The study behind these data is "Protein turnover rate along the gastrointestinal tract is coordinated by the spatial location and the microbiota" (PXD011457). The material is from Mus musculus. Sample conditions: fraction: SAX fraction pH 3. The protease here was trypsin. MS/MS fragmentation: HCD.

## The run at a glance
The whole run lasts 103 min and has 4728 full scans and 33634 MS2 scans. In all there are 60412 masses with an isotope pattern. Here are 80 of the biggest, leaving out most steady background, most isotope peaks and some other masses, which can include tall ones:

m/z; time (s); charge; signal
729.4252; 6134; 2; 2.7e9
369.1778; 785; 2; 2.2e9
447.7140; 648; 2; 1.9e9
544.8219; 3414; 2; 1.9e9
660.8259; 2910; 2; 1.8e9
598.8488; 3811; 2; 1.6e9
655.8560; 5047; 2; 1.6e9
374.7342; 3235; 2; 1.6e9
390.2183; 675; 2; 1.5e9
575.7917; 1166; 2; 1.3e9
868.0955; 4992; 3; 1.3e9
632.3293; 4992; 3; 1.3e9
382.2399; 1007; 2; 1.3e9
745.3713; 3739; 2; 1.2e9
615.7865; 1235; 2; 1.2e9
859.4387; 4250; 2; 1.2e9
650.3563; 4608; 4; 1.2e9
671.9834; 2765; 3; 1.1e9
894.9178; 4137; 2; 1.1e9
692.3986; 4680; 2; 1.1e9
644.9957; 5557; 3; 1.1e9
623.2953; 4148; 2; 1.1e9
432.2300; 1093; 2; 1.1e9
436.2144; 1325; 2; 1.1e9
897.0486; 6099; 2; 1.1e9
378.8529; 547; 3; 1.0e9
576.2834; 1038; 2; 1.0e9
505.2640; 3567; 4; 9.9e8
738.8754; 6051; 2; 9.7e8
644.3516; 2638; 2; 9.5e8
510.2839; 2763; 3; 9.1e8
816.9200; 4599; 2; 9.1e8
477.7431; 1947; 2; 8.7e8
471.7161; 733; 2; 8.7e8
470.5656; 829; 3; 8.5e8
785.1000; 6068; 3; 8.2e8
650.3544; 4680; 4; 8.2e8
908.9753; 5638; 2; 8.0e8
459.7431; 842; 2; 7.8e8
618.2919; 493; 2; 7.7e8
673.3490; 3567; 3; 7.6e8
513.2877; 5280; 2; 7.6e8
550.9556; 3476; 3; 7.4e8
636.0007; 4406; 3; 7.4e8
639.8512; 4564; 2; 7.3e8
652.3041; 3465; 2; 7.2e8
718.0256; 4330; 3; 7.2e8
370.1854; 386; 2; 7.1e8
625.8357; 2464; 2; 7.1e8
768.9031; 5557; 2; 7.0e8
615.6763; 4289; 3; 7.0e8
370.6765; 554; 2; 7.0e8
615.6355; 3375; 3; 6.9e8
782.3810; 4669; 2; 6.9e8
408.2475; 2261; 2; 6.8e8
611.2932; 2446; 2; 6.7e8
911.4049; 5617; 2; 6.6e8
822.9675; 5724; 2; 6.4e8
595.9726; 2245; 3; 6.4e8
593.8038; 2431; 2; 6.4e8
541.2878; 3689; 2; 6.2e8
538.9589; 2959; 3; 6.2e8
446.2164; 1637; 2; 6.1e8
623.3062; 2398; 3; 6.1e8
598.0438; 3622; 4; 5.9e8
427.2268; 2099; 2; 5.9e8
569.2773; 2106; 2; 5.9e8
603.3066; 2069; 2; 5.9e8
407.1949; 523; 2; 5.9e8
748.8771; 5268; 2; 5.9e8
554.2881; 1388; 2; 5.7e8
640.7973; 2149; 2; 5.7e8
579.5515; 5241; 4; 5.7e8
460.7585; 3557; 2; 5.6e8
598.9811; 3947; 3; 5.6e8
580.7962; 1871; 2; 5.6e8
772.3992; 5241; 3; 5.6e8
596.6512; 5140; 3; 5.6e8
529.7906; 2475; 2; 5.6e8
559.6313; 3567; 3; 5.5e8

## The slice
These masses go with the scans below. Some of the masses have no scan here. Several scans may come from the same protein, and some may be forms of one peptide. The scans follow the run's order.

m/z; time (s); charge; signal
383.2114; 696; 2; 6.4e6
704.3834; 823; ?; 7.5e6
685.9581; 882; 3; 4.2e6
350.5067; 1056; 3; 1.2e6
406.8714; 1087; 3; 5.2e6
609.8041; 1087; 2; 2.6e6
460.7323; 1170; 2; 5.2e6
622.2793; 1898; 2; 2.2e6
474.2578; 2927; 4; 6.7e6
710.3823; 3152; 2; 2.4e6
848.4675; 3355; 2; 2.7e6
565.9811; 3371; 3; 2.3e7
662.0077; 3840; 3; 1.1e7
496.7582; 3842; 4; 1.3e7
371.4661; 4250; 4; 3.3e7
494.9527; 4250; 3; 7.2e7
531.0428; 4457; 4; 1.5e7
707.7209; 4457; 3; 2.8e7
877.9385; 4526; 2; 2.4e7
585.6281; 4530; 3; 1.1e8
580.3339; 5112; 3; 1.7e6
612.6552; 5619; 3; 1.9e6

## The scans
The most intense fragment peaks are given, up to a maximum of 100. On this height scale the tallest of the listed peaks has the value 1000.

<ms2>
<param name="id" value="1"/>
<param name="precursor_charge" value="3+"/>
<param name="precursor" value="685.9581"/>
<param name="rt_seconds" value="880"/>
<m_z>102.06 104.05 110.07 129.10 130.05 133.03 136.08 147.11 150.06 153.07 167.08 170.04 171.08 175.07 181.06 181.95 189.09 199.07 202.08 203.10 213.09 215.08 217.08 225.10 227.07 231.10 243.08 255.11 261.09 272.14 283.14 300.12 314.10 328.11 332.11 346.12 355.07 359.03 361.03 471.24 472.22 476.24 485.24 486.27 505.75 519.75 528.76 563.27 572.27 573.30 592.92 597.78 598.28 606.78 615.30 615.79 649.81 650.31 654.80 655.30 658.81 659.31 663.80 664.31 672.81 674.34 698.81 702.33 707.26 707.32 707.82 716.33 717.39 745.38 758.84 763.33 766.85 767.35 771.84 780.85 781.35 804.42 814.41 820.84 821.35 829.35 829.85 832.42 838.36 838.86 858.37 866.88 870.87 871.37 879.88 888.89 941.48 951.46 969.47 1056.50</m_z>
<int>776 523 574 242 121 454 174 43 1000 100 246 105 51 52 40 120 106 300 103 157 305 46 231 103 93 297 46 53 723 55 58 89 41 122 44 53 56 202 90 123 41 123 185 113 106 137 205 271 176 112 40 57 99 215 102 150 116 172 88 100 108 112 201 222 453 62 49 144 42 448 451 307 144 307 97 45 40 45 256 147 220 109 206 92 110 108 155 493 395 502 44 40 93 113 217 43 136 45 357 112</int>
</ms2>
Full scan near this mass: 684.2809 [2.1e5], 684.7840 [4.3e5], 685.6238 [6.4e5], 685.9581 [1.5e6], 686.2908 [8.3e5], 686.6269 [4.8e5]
Ions assigned: no ion series assigned
Best hit: no reliable match

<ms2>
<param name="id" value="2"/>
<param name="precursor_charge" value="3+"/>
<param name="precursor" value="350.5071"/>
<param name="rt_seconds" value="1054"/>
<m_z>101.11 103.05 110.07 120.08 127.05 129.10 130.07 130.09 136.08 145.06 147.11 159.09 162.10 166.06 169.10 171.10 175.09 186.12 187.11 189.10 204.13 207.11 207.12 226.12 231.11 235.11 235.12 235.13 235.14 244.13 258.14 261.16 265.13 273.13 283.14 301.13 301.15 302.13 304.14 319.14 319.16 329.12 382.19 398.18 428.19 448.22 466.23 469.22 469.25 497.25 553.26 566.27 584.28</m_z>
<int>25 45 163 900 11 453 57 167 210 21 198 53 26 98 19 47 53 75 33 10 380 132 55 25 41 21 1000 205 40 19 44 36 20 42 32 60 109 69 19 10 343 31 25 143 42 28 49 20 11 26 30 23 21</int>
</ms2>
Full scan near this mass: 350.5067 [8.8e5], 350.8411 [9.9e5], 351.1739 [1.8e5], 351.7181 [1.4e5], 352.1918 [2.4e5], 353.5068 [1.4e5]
Ions assigned: 101.11 immonium K, 110.07 immonium H, 120.08 immonium F, 129.10 y1-H2O, 130.09 y1-NH3, 136.08 immonium Y, 147.11 y1, 186.12 y2-H2O, 187.11 y2-NH3, 204.13 y2, 207.11 SF-CO internal, 207.12 a2, 235.11 SF internal, 235.12 b2, 273.13 HY-CO internal, 301.13 HY internal, 301.15 y3-H2O, 302.13 y3-NH3, 319.16 y3, 398.18 b3, 448.22 y4-H2O, 466.23 y4, 469.25 a4, 497.25 b4, 553.26 y5, 566.27 b5-H2O, 584.28 b5
Best hit: PHYVSFDGK
Certainty: almost certain

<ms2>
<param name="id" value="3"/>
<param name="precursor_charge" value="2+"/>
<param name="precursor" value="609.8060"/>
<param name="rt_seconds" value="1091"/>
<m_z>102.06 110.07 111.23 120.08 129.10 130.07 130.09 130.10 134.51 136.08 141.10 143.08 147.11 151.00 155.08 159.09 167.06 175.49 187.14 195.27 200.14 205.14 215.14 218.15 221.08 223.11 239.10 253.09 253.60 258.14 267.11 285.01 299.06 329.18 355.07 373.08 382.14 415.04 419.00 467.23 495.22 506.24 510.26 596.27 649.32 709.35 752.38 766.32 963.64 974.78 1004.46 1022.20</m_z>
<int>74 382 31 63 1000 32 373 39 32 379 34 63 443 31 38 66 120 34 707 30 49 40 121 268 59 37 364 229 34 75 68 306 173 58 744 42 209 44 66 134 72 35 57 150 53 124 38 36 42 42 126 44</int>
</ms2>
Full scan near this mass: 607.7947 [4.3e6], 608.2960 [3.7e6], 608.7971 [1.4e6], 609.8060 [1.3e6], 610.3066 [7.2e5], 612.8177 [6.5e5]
Ions assigned: 102.06 immonium E, 110.07 immonium H, 129.10 y1-H2O, 130.09 y1-NH3, 136.08 immonium Y, 147.11 y1, 187.14 a2, 200.14 y2-H2O, 215.14 b2, 218.15 y2, 253.09 N[Deamidated]H internal, 267.11 HE internal, 329.18 y3-H2O, 382.14 N[Deamidated]HE internal, 467.23 b4, 495.22 LN[Deamidated]HE internal, 510.26 y4, 596.27 b5, 709.35 b6, 752.38 y6, 1004.46 y8
Best hit: TLN[Deamidated]HEIYEAK
Certainty: almost certain

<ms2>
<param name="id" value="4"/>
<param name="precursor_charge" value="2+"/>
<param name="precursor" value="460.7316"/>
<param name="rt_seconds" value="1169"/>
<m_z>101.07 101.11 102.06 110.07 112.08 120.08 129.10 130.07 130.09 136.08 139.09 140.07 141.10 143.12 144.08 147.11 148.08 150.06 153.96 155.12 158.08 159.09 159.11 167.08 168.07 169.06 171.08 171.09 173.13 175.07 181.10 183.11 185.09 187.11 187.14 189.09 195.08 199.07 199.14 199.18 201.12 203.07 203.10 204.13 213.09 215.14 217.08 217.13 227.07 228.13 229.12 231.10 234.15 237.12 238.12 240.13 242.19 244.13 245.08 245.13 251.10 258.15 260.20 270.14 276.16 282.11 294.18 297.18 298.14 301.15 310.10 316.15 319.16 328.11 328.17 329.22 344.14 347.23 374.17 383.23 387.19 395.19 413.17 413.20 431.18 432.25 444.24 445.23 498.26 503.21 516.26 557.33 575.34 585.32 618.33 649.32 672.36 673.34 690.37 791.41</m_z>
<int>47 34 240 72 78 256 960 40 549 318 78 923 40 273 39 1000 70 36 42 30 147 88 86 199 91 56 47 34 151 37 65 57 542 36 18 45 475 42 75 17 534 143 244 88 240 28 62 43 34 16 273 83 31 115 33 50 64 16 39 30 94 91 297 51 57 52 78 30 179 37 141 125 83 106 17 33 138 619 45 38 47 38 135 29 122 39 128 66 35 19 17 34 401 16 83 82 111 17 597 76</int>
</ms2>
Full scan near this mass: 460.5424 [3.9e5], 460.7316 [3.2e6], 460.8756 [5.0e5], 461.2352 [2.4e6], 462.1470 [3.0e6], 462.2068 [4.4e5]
Ions assigned: 101.11 immonium K, 102.06 a1, 129.10 y1-H2O, 130.09 y1-NH3, 147.11 y1, 203.10 a2, 213.09 b2-H2O, 231.10 b2, 242.19 y2-H2O, 260.20 y2, 298.14 LDS-H2O internal, 316.15 LDS internal, 328.11 b3-H2O, 329.22 y3-H2O, 344.14 DLD internal, 347.23 y3, 431.18 DLDS internal, 444.24 y4-H2O, 445.23 y4-NH3, 557.33 y5-H2O, 575.34 y5, 672.36 y6-H2O, 673.34 y6-NH3, 690.37 y6, 791.41 y7
Best hit: ETDLDSLK
Certainty: almost certain

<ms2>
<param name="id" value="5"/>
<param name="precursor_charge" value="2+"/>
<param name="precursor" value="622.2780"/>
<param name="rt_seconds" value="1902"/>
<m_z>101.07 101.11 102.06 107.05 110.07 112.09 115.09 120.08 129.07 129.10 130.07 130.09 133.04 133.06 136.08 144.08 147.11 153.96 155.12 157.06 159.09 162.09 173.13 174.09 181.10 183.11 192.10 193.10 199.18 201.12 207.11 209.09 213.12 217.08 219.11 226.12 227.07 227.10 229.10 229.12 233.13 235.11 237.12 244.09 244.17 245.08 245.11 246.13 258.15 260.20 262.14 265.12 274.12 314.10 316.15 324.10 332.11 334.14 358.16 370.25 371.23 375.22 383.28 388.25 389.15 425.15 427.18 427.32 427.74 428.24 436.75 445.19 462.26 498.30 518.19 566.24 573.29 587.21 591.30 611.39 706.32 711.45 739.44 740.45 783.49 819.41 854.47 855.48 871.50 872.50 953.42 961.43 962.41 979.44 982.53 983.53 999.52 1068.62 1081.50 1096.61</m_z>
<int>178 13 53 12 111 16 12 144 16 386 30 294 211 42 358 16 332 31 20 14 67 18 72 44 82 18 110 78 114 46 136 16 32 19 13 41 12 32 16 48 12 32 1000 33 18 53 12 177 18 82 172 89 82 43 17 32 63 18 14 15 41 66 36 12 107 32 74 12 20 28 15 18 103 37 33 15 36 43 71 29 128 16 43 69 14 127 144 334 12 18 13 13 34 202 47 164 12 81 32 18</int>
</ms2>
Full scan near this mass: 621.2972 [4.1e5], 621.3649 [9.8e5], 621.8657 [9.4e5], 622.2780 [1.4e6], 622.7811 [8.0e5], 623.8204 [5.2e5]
Ions assigned: 101.11 immonium K, 102.06 immonium E, 129.10 y1-H2O, 130.09 y1-NH3, 133.04 immonium C(cam), 136.08 immonium Y, 147.11 y1, 173.13 SI-CO internal, 183.11 SI-H2O internal, 201.12 SI internal, 217.08 ES internal, 227.07 DE-H2O internal, 229.12 LD internal, 237.12 a2, 245.08 DE internal, 245.11 y2-NH3, 246.13 C[Carbamidomethyl]L-CO internal, 262.14 y2, 265.12 b2, 274.12 C[Carbamidomethyl]L internal, 314.10 DES-H2O internal, 316.15 SID internal, 324.10 YC[Carbamidomethyl] internal, 332.11 DES internal, 358.16 LDE internal, 375.22 y3, 389.15 C[Carbamidomethyl]LD internal, 425.15 b3, 445.19 LDES internal, 462.26 y4, 518.19 C[Carbamidomethyl]LDE internal, 573.29 y5-H2O, 591.30 y5, 706.32 y6, 819.41 y7, 961.43 y8-H2O, 962.41 y8-NH3, 979.44 y8
Best hit: TYC[Carbamidomethyl]LDESIDK
Certainty: almost certain

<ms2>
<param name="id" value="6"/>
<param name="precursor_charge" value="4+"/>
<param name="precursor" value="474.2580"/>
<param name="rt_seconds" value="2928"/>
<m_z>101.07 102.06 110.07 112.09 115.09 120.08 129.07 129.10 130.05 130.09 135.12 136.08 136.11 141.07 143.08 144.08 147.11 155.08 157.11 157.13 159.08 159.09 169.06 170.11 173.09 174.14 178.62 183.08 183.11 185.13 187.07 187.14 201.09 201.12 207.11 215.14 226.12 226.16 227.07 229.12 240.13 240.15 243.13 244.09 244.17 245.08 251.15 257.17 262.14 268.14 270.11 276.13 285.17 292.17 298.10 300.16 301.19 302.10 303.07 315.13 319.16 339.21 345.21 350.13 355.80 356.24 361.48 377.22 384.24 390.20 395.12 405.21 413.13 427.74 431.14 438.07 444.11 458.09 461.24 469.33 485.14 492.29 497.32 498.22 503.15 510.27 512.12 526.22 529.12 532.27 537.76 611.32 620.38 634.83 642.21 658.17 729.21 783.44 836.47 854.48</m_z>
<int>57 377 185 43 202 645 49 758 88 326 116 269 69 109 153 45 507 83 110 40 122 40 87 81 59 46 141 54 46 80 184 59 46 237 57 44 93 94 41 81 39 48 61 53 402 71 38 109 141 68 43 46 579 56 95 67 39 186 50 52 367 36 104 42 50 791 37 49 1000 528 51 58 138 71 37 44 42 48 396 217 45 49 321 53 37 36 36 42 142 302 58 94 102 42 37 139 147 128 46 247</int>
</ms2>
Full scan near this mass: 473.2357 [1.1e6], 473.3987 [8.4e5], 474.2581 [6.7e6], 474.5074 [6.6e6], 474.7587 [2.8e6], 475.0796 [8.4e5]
Ions assigned: 101.07 immonium Q, 102.06 immonium E, 112.09 immonium R-NH3, 120.08 immonium F, 129.10 y1-H2O, 130.09 y1-NH3, 136.08 immonium Y, 147.11 y1, 157.13 IA-CO internal, 159.08 EG-CO internal, 169.06 EG-H2O internal, 185.13 IA internal, 187.07 EG internal, 201.12 DI-CO internal, 215.14 LE-CO internal, 226.16 y2-H2O, 227.07 ED-H2O internal, 229.12 DI internal, 243.13 LE internal, 244.17 y2, 245.08 ED internal, 257.17 a2, 268.14 b2-NH3, 285.17 b2, 292.17 YK internal, 300.16 LEG internal, 302.10 GED internal, 345.21 y3, 356.24 a3, 377.22 KFT internal, 384.24 b3, 427.74 y7++, 431.14 EGED internal, 469.33 a4, 492.29 y4, 497.32 b4, 510.27 AYKF internal, 620.38 y5, 634.83 y11++, 783.44 y6, 836.47 y7-H2O, 854.48 y7
Best hit: RQVLEGEDIAYKFTPK
Certainty: almost certain

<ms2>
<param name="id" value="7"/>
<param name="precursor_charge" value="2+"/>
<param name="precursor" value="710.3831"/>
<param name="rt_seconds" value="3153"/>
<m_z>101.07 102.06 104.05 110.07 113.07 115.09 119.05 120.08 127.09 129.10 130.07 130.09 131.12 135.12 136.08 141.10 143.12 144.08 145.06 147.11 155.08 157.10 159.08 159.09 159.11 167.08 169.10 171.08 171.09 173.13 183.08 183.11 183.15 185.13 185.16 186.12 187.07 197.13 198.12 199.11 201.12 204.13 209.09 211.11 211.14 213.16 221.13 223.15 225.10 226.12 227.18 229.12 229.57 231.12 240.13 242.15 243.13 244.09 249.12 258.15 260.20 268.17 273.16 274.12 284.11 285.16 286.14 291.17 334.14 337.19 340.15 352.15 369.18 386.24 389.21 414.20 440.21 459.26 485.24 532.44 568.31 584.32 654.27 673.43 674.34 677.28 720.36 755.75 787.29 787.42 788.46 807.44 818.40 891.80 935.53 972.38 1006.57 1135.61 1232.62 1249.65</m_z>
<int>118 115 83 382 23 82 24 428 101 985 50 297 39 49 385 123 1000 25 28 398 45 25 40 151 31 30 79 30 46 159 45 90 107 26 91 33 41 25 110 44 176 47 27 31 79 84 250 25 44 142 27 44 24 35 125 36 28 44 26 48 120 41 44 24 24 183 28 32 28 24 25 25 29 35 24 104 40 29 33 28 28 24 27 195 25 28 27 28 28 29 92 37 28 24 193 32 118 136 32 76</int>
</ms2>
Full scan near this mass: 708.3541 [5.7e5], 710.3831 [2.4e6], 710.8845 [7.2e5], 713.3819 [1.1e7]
Ions assigned: 102.06 immonium E, 120.08 immonium F, 129.10 y1-H2O, 130.09 y1-NH3, 143.12 a1, 147.11 y1, 186.12 y2-H2O, 204.13 y2, 273.16 y3-H2O, 285.16 b2, 291.17 y3, 334.14 AFD internal, 414.20 b3, 459.26 y8-H2O++, 485.24 b4, 568.31 y10++, 673.43 y6, 788.46 y7, 935.53 y8, 1006.57 y9, 1135.61 y10, 1232.62 y11-NH3, 1249.65 y11
Best hit: [Carbamidomethyl]-INEAFDLLRSGK
Certainty: highly likely

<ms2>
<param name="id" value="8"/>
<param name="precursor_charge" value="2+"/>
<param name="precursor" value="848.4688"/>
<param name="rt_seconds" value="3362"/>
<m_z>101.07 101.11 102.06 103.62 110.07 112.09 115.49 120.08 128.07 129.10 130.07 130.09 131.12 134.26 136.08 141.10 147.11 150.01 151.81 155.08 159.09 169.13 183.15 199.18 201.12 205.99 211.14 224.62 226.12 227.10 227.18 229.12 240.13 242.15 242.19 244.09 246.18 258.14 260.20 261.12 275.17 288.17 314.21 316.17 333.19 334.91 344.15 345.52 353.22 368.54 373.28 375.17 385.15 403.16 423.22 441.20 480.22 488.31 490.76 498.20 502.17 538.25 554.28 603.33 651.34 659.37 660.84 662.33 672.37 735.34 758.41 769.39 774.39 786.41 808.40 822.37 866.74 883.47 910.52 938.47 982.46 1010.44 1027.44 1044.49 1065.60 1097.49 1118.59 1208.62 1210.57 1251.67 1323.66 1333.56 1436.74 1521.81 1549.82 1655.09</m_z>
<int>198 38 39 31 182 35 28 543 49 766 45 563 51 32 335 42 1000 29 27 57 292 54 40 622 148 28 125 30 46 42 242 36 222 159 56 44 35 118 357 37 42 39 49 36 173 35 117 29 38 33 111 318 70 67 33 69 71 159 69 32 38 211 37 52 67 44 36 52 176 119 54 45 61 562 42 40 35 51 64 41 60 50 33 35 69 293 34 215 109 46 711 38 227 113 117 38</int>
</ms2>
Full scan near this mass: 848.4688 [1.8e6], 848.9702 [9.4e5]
Ions assigned: 101.11 immonium K, 112.09 immonium R-NH3, 129.10 y1-H2O, 130.09 y1-NH3, 147.11 y1, 183.15 PI-CO internal, 199.18 a2, 201.12 LS internal, 211.14 PI internal, 227.18 b2, 229.12 ID internal, 242.19 y2-H2O, 260.20 y2, 314.21 b3, 344.15 IDD internal, 373.28 y3, 423.22 PPID internal, 441.20 PIDD internal, 488.31 y4, 490.76 b9++, 538.25 PPIDD internal, 554.28 PIDDL internal, 603.33 y5, 651.34 PPIDDL internal, 662.33 b12++, 672.37 b6, 758.41 a7, 769.39 b7-NH3, 786.41 b7, 883.47 b8, 910.52 y8, 1208.62 b11, 1323.66 b12, 1436.74 b13, 1549.82 b14
Best hit: LLSSDRNPPIDDLIK
Certainty: almost certain

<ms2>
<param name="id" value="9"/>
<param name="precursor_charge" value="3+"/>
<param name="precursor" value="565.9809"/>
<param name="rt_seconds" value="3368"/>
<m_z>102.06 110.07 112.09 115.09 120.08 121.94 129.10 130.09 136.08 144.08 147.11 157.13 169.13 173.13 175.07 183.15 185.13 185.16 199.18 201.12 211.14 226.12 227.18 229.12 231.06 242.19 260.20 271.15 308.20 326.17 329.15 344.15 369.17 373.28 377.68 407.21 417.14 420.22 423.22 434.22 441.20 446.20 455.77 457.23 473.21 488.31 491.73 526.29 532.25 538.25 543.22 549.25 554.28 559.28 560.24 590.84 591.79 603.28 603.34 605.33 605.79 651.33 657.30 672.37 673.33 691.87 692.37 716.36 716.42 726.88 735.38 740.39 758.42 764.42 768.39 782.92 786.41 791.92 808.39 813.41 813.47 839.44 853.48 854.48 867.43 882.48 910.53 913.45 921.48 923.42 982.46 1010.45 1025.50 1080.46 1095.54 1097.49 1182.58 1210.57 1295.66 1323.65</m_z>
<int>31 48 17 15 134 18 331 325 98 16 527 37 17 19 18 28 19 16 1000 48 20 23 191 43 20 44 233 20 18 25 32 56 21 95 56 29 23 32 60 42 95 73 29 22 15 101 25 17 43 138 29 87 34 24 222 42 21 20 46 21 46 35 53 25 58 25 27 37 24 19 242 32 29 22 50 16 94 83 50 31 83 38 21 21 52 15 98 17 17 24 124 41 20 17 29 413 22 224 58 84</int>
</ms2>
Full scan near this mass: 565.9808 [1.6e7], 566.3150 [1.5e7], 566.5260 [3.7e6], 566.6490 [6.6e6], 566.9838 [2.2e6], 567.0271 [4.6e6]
The same neutral mass as scan 8, in a different charge state and at about the same time. Shared peaks include scan 8's b7, b12, y1, y2, y3, y4, y5 and y8.
Ions assigned: 112.09 immonium R-NH3, 129.10 y1-H2O, 130.09 y1-NH3, 147.11 y1, 173.13 LS-CO internal, 175.07 SS internal, 183.15 PI-CO internal, 199.18 a2, 201.12 LS internal, 211.14 PI internal, 227.18 b2, 229.12 ID internal, 231.06 DD internal, 242.19 y2-H2O, 260.20 y2, 271.15 RN internal, 308.20 PPI internal, 326.17 PID internal, 344.15 IDD internal, 373.28 y3, 423.22 PPID internal, 441.20 PIDD internal, 446.20 SSDR internal, 455.77 y8++, 457.23 IDDL internal, 473.21 SDRN internal, 488.31 y4, 538.25 PPIDD internal, 554.28 PIDDL internal, 590.84 y10++, 603.34 y5, 651.33 PPIDDL internal, 672.37 b6, 691.87 y12++, 692.37 y12++ M+1, 716.42 y6, 726.88 y13-NH3++, 735.38 y13++, 758.42 a7, 782.92 y14-H2O++, 786.41 b7, 791.92 y14++, 813.47 y7, 910.53 y8, 1295.66 a12, 1323.65 b12
Best hit: LLSSDRNPPIDDLIK
Certainty: almost certain

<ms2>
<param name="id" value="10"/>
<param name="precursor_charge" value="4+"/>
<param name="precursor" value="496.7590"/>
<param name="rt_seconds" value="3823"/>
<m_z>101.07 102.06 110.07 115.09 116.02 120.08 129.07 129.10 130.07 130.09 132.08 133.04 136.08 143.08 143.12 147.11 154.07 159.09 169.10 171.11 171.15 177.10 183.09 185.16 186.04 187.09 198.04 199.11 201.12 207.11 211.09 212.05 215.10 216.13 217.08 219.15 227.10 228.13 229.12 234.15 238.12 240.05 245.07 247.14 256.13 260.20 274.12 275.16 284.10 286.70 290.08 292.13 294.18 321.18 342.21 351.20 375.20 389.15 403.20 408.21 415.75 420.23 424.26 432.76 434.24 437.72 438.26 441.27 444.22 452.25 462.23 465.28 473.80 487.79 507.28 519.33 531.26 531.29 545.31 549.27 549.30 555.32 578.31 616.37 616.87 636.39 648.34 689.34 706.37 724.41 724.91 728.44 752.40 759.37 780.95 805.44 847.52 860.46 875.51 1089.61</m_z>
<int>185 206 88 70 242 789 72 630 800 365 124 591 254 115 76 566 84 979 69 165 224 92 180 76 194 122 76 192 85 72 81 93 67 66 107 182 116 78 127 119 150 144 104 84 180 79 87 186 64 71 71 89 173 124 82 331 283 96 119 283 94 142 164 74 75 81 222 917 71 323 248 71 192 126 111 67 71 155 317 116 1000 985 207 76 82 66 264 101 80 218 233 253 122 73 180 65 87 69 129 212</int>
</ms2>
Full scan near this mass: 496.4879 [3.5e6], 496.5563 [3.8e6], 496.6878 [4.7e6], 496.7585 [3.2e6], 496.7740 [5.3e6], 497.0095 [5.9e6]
Ions assigned: 101.07 immonium Q, 120.08 immonium F, 129.10 y1-H2O, 130.09 y1-NH3, 133.04 immonium C(cam), 147.11 y1, 159.09 immonium W, 238.12 PTG-H2O internal, 256.13 PTG internal, 275.16 y5++, 294.18 y2, 351.20 y3, 375.20 QFV internal, 403.20 PTGF internal, 434.24 y4-H2O, 438.26 b7++, 452.25 y4, 487.79 b8++, 531.29 y5-H2O, 545.31 b9++, 549.30 y5, 728.44 b6, 847.52 a7, 875.51 b7, 1089.61 b9
Best hit: TKRTIQFVDWC[Carbamidomethyl]PTGFK
Certainty: almost certain
Further peaks fit a co-eluting peptide: AAAPRKKPAGPSVSELIVQAVSSSK, 5+, precursor 496.49. Ions: 143.08 b2, 234.15 y2, 321.18 y3, 408.21 y4, 507.28 y5, 578.31 y6, 706.37 y7, 805.44 y8

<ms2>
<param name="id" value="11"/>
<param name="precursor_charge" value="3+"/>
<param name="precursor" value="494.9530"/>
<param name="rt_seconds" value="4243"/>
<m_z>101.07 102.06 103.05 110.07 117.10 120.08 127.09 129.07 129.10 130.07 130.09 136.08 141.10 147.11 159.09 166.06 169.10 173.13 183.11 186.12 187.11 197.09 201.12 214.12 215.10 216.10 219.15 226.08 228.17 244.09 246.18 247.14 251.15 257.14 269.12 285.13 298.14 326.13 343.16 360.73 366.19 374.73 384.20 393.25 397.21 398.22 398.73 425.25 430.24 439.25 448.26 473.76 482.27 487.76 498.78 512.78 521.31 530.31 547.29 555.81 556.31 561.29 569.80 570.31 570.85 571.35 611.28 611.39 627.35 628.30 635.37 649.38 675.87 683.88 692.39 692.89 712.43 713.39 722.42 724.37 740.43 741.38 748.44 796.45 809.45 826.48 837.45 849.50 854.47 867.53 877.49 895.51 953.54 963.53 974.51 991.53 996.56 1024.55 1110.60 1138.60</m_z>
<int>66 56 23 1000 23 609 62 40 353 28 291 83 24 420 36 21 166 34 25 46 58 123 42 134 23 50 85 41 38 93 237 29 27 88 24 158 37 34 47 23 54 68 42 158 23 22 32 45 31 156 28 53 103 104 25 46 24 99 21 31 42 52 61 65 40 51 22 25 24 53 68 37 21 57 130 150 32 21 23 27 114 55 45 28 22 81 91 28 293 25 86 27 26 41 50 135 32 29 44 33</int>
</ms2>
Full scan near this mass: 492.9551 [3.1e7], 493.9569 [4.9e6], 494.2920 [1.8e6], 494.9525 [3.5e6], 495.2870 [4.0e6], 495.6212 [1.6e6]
Ions assigned: 102.06 immonium E, 110.07 immonium H, 120.08 immonium F, 129.10 y1-H2O, 130.09 y1-NH3, 147.11 y1, 186.12 a2, 197.09 b2-NH3, 214.12 b2, 216.10 NE-CO internal, 219.15 FV-CO internal, 226.08 NE-H2O internal, 228.17 y2-H2O, 244.09 NE internal, 246.18 y2, 247.14 FV internal, 251.15 IH internal, 257.14 HF-CO internal, 285.13 HF internal, 326.13 b3-NH3, 343.16 b3, 384.20 HFV internal, 393.25 y3, 398.22 IHF internal, 521.31 y8++, 530.31 y4, 570.85 y9++, 571.35 y9++ M+1, 635.37 y10++, 683.88 y11-NH3++, 692.39 y11++, 692.89 y11++ M+1, 953.54 b8
Best hit: VNEVERLIHFVK
Certainty: almost certain

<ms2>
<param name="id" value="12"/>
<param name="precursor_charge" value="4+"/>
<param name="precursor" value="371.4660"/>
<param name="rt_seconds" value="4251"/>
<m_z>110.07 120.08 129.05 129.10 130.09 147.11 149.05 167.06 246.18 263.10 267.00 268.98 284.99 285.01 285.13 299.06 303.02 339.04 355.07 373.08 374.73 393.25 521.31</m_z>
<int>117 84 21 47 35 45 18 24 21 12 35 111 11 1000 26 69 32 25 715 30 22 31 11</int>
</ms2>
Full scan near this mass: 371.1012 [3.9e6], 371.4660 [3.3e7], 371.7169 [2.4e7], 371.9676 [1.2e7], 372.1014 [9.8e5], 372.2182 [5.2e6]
Same neutral mass as scan 11, at another charge and at about the same time. Shared peaks include that scan's y1, y2, y3 and y8++.
Ions assigned: 110.07 immonium H, 120.08 immonium F, 129.10 y1-H2O, 130.09 y1-NH3, 147.11 y1, 246.18 y2, 393.25 y3, 521.31 y8++
Best hit: VNEVERLIHFVK
Certainty: highly likely

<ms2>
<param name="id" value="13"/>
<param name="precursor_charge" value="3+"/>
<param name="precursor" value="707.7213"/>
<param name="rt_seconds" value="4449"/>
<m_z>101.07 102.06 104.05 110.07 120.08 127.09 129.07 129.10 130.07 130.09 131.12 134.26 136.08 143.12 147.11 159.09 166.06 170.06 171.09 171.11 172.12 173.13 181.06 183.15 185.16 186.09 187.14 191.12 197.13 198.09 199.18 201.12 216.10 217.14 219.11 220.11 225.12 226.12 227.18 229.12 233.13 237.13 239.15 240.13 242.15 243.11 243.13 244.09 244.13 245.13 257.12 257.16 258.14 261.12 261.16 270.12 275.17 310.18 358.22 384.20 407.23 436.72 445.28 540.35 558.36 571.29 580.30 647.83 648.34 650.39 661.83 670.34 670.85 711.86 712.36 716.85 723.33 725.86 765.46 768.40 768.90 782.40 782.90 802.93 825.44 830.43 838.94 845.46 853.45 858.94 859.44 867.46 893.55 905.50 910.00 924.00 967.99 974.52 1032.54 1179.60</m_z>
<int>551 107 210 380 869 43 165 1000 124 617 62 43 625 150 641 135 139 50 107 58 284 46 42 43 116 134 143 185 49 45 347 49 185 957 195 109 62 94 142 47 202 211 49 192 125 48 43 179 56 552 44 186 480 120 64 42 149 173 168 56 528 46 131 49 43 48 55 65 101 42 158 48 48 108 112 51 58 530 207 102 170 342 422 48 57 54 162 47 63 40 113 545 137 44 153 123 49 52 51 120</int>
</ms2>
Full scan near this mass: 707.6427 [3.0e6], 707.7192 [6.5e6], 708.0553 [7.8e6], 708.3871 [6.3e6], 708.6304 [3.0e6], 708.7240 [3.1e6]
Ions assigned: 101.07 immonium Q, 102.06 a1, 104.05 immonium M, 129.10 y1-H2O, 130.09 y1-NH3, 136.08 immonium Y, 147.11 y1, 257.16 y2-H2O, 258.14 y2-NH3, 275.17 y2, 436.72 b7++, 445.28 y4, 558.36 y5, 571.29 b10-H2O++, 580.30 b10++, 661.83 b11++, 716.85 b12-H2O++, 725.86 b12++, 782.40 b13++, 782.90 b13++ M+1, 830.43 b14-NH3++, 838.94 b14++, 858.94 b15-NH3++, 867.46 b15++, 924.00 b16++
Best hit: EARMRVESLSYQLLGLQK
Certainty: almost certain

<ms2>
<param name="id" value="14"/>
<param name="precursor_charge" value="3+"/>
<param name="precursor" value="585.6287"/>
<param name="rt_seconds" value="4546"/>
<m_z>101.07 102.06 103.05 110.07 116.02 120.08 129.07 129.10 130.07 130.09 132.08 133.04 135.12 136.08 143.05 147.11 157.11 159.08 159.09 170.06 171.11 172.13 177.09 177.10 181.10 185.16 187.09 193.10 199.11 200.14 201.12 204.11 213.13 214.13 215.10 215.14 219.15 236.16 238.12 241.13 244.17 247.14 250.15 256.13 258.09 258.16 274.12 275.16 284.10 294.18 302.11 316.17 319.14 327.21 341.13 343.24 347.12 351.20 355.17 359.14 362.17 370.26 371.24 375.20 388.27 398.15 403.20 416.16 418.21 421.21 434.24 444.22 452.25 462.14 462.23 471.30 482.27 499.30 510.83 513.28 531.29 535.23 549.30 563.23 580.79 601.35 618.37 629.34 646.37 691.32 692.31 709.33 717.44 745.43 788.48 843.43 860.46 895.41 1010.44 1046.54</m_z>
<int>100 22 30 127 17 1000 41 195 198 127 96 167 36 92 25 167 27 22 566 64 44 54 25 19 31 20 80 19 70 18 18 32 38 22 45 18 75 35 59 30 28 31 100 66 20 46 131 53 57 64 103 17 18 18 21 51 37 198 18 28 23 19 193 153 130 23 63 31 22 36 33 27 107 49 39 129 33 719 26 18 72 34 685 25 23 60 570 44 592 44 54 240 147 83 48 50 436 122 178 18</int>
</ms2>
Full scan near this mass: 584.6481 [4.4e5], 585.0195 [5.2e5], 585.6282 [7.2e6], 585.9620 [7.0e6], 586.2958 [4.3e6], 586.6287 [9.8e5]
Compared with scan 10, this peptide measures about 229.14 Da lighter. The peaks in common include scan 10's y1, y2, y3, y4, y5 and y5++. Shifted by that mass: that scan's b6 to 499.30 (b4 here), b7 to 646.37 (b5 here), b9 to 860.46 (b7 here).
Ions assigned: 101.07 immonium Q, 120.08 immonium F, 129.10 y1-H2O, 130.09 y1-NH3, 133.04 immonium C(cam), 147.11 y1, 159.08 TG internal, 159.09 immonium W, 171.11 PT-CO internal, 181.10 PT-H2O internal, 199.11 PT internal, 215.10 VD internal, 215.14 TI internal, 219.15 FV-CO internal, 238.12 PTG-H2O internal, 241.13 b2-NH3, 247.14 FV internal, 250.15 b4++, 256.13 PTG internal, 258.09 C[Carbamidomethyl]P internal, 258.16 b2, 274.12 DW-CO internal, 275.16 y5++, 294.18 y2, 302.11 DW internal, 341.13 C[Carbamidomethyl]PT-H2O internal, 343.24 a3, 347.12 WC[Carbamidomethyl] internal, 351.20 y3, 355.17 y6++, 359.14 C[Carbamidomethyl]PT internal, 362.17 FVD internal, 371.24 b3, 375.20 QFV internal, 403.20 PTGF internal, 416.16 C[Carbamidomethyl]PTG internal, 434.24 y4-H2O, 452.25 y4, 462.14 DWC[Carbamidomethyl] internal, 471.30 a4, 482.27 b4-NH3, 499.30 b4, 531.29 y5-H2O, 549.30 y5, 618.37 a5, 629.34 b5-NH3, 646.37 b5, 691.32 y6-H2O, 692.31 y6-NH3, 709.33 y6, 717.44 a6, 745.43 b6, 843.43 b7-NH3, 860.46 b7, 895.41 y7, 1010.44 y8, 1046.54 b8
Best hit: RTIQFVDWC[Carbamidomethyl]PTGFK
Certainty: almost certain

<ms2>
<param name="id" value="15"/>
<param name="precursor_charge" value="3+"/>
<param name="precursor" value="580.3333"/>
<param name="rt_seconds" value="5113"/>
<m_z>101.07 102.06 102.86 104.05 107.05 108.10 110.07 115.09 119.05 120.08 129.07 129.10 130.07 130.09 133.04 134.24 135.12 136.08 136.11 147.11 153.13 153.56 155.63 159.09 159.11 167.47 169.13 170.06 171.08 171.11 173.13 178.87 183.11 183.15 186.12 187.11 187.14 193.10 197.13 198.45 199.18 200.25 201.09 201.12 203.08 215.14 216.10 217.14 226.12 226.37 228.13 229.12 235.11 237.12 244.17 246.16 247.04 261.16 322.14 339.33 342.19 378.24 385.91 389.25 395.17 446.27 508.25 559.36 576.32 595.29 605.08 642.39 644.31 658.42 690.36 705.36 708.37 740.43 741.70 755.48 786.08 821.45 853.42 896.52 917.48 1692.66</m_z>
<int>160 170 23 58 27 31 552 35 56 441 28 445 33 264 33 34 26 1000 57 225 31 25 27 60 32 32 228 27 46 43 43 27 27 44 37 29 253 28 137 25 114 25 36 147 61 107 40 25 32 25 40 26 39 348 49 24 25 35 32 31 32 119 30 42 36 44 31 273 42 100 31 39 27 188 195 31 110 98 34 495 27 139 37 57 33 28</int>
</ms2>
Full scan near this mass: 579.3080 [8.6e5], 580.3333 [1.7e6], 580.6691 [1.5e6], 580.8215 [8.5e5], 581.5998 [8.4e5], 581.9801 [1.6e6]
Ions assigned: 101.07 a2, 102.06 immonium E, 110.07 immonium H, 129.07 b2, 136.08 immonium Y, 169.13 PV-CO internal, 171.11 VA internal, 173.13 LS-CO internal, 183.11 LS-H2O internal, 186.12 y3-H2O++, 197.13 PV internal, 201.09 AE internal, 201.12 LS internal, 215.14 y2-H2O, 378.24 y7++, 389.25 y3, 395.17 b4, 508.25 b5, 559.36 y5, 595.29 b6, 658.42 y6, 690.36 b7-H2O, 708.37 b7, 755.48 y7, 821.45 b8
Best hit: GAEHLSLLYPVAVRTL
Certainty: almost certain

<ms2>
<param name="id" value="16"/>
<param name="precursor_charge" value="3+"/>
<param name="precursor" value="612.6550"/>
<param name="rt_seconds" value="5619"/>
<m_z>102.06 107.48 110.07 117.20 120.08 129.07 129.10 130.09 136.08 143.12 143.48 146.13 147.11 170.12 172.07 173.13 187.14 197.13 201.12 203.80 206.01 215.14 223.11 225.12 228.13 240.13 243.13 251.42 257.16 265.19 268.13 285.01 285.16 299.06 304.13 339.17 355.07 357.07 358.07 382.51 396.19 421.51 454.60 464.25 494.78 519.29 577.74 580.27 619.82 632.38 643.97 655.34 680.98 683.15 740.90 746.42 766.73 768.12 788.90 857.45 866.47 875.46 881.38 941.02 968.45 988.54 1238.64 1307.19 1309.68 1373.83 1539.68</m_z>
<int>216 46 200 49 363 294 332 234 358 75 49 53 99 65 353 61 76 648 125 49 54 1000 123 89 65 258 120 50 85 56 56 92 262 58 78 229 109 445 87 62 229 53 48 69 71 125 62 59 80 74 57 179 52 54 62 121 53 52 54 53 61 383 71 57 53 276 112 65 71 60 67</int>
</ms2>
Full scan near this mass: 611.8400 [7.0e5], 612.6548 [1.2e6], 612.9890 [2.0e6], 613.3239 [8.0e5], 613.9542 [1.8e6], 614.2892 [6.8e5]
Ions assigned: 102.06 a1, 129.10 y1-H2O, 130.09 y1-NH3, 136.08 immonium Y, 147.11 y1, 172.07 NG internal, 173.13 LS-CO internal, 201.12 LS internal, 215.14 a2, 225.12 b2-H2O, 228.13 IN internal, 243.13 b2, 285.16 ING internal, 339.17 b3-H2O, 396.19 b4-H2O, 494.78 y8++, 519.29 y4, 619.82 y10++, 632.38 y5, 655.34 y11++, 746.42 y6, 788.90 y14-NH3++, 857.45 y7-H2O, 875.46 y7, 988.54 y8, 1238.64 y10, 1309.68 y11
Best hit: EINGLASYLENLSREK
Certainty: almost certain

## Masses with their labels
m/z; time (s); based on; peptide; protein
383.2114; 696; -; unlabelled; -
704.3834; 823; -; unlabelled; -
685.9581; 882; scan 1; unlabelled; -
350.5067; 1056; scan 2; PHYVSFDGK; Fcgbp
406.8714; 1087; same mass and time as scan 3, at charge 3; TLN[Deamidated]HEIYEAK; Maob
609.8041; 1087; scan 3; TLN[Deamidated]HEIYEAK; Maob
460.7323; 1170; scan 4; ETDLDSLK; Tax1bp1
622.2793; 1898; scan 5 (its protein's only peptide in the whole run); TYC[Carbamidomethyl]LDESIDK; Snx14 (rests on one peptide)
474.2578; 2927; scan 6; RQVLEGEDIAYKFTPK; Lmnb2
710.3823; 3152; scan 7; [Carbamidomethyl]-INEAFDLLRSGK; Adh1
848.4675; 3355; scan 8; LLSSDRNPPIDDLIK; Kpna3 (or a close relative)
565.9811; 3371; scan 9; LLSSDRNPPIDDLIK; Kpna3 (or a close relative)
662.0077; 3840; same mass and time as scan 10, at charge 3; TKRTIQFVDWC[Carbamidomethyl]PTGFK; Tuba1a (or a close relative)
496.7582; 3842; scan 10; TKRTIQFVDWC[Carbamidomethyl]PTGFK; Tuba1a (or a close relative)
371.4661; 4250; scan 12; VNEVERLIHFVK; Maob
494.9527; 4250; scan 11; VNEVERLIHFVK; Maob
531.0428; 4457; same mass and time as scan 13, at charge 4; EARMRVESLSYQLLGLQK; Lmnb2
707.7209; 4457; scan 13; EARMRVESLSYQLLGLQK; Lmnb2
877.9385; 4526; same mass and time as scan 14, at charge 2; RTIQFVDWC[Carbamidomethyl]PTGFK; Tuba1a (or a close relative)
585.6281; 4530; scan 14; RTIQFVDWC[Carbamidomethyl]PTGFK; Tuba1a (or a close relative)
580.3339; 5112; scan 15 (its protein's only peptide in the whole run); GAEHLSLLYPVAVRTL; Shb (rests on one peptide)
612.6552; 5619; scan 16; EINGLASYLENLSREK; Tax1bp1

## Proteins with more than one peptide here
- Scans 3, 11 and 12: 2 peptides of Amine oxidase [flavin-containing] B (Maob, Q8BW75). These scans cover residues 82-93 and 249-258 of its 520 residues.
- Scans 4 and 16: 2 peptides of Tax1-binding protein 1 homolog (Tax1bp1, Q3UKC1). These scans cover residues 249-256 and 599-614 of its 814 residues.
- Scans 6 and 13: 2 peptides of Lamin-B2 (Lmnb2, P21619). These scans cover residues 287-304 and 481-496 of its 596 residues.
- Scans 10 and 14: 2 peptides of Tubulin alpha-1A chain (Tuba1a, P68369). These scans cover residues 337-352 of its 451 residues. Each could also come from a close relative.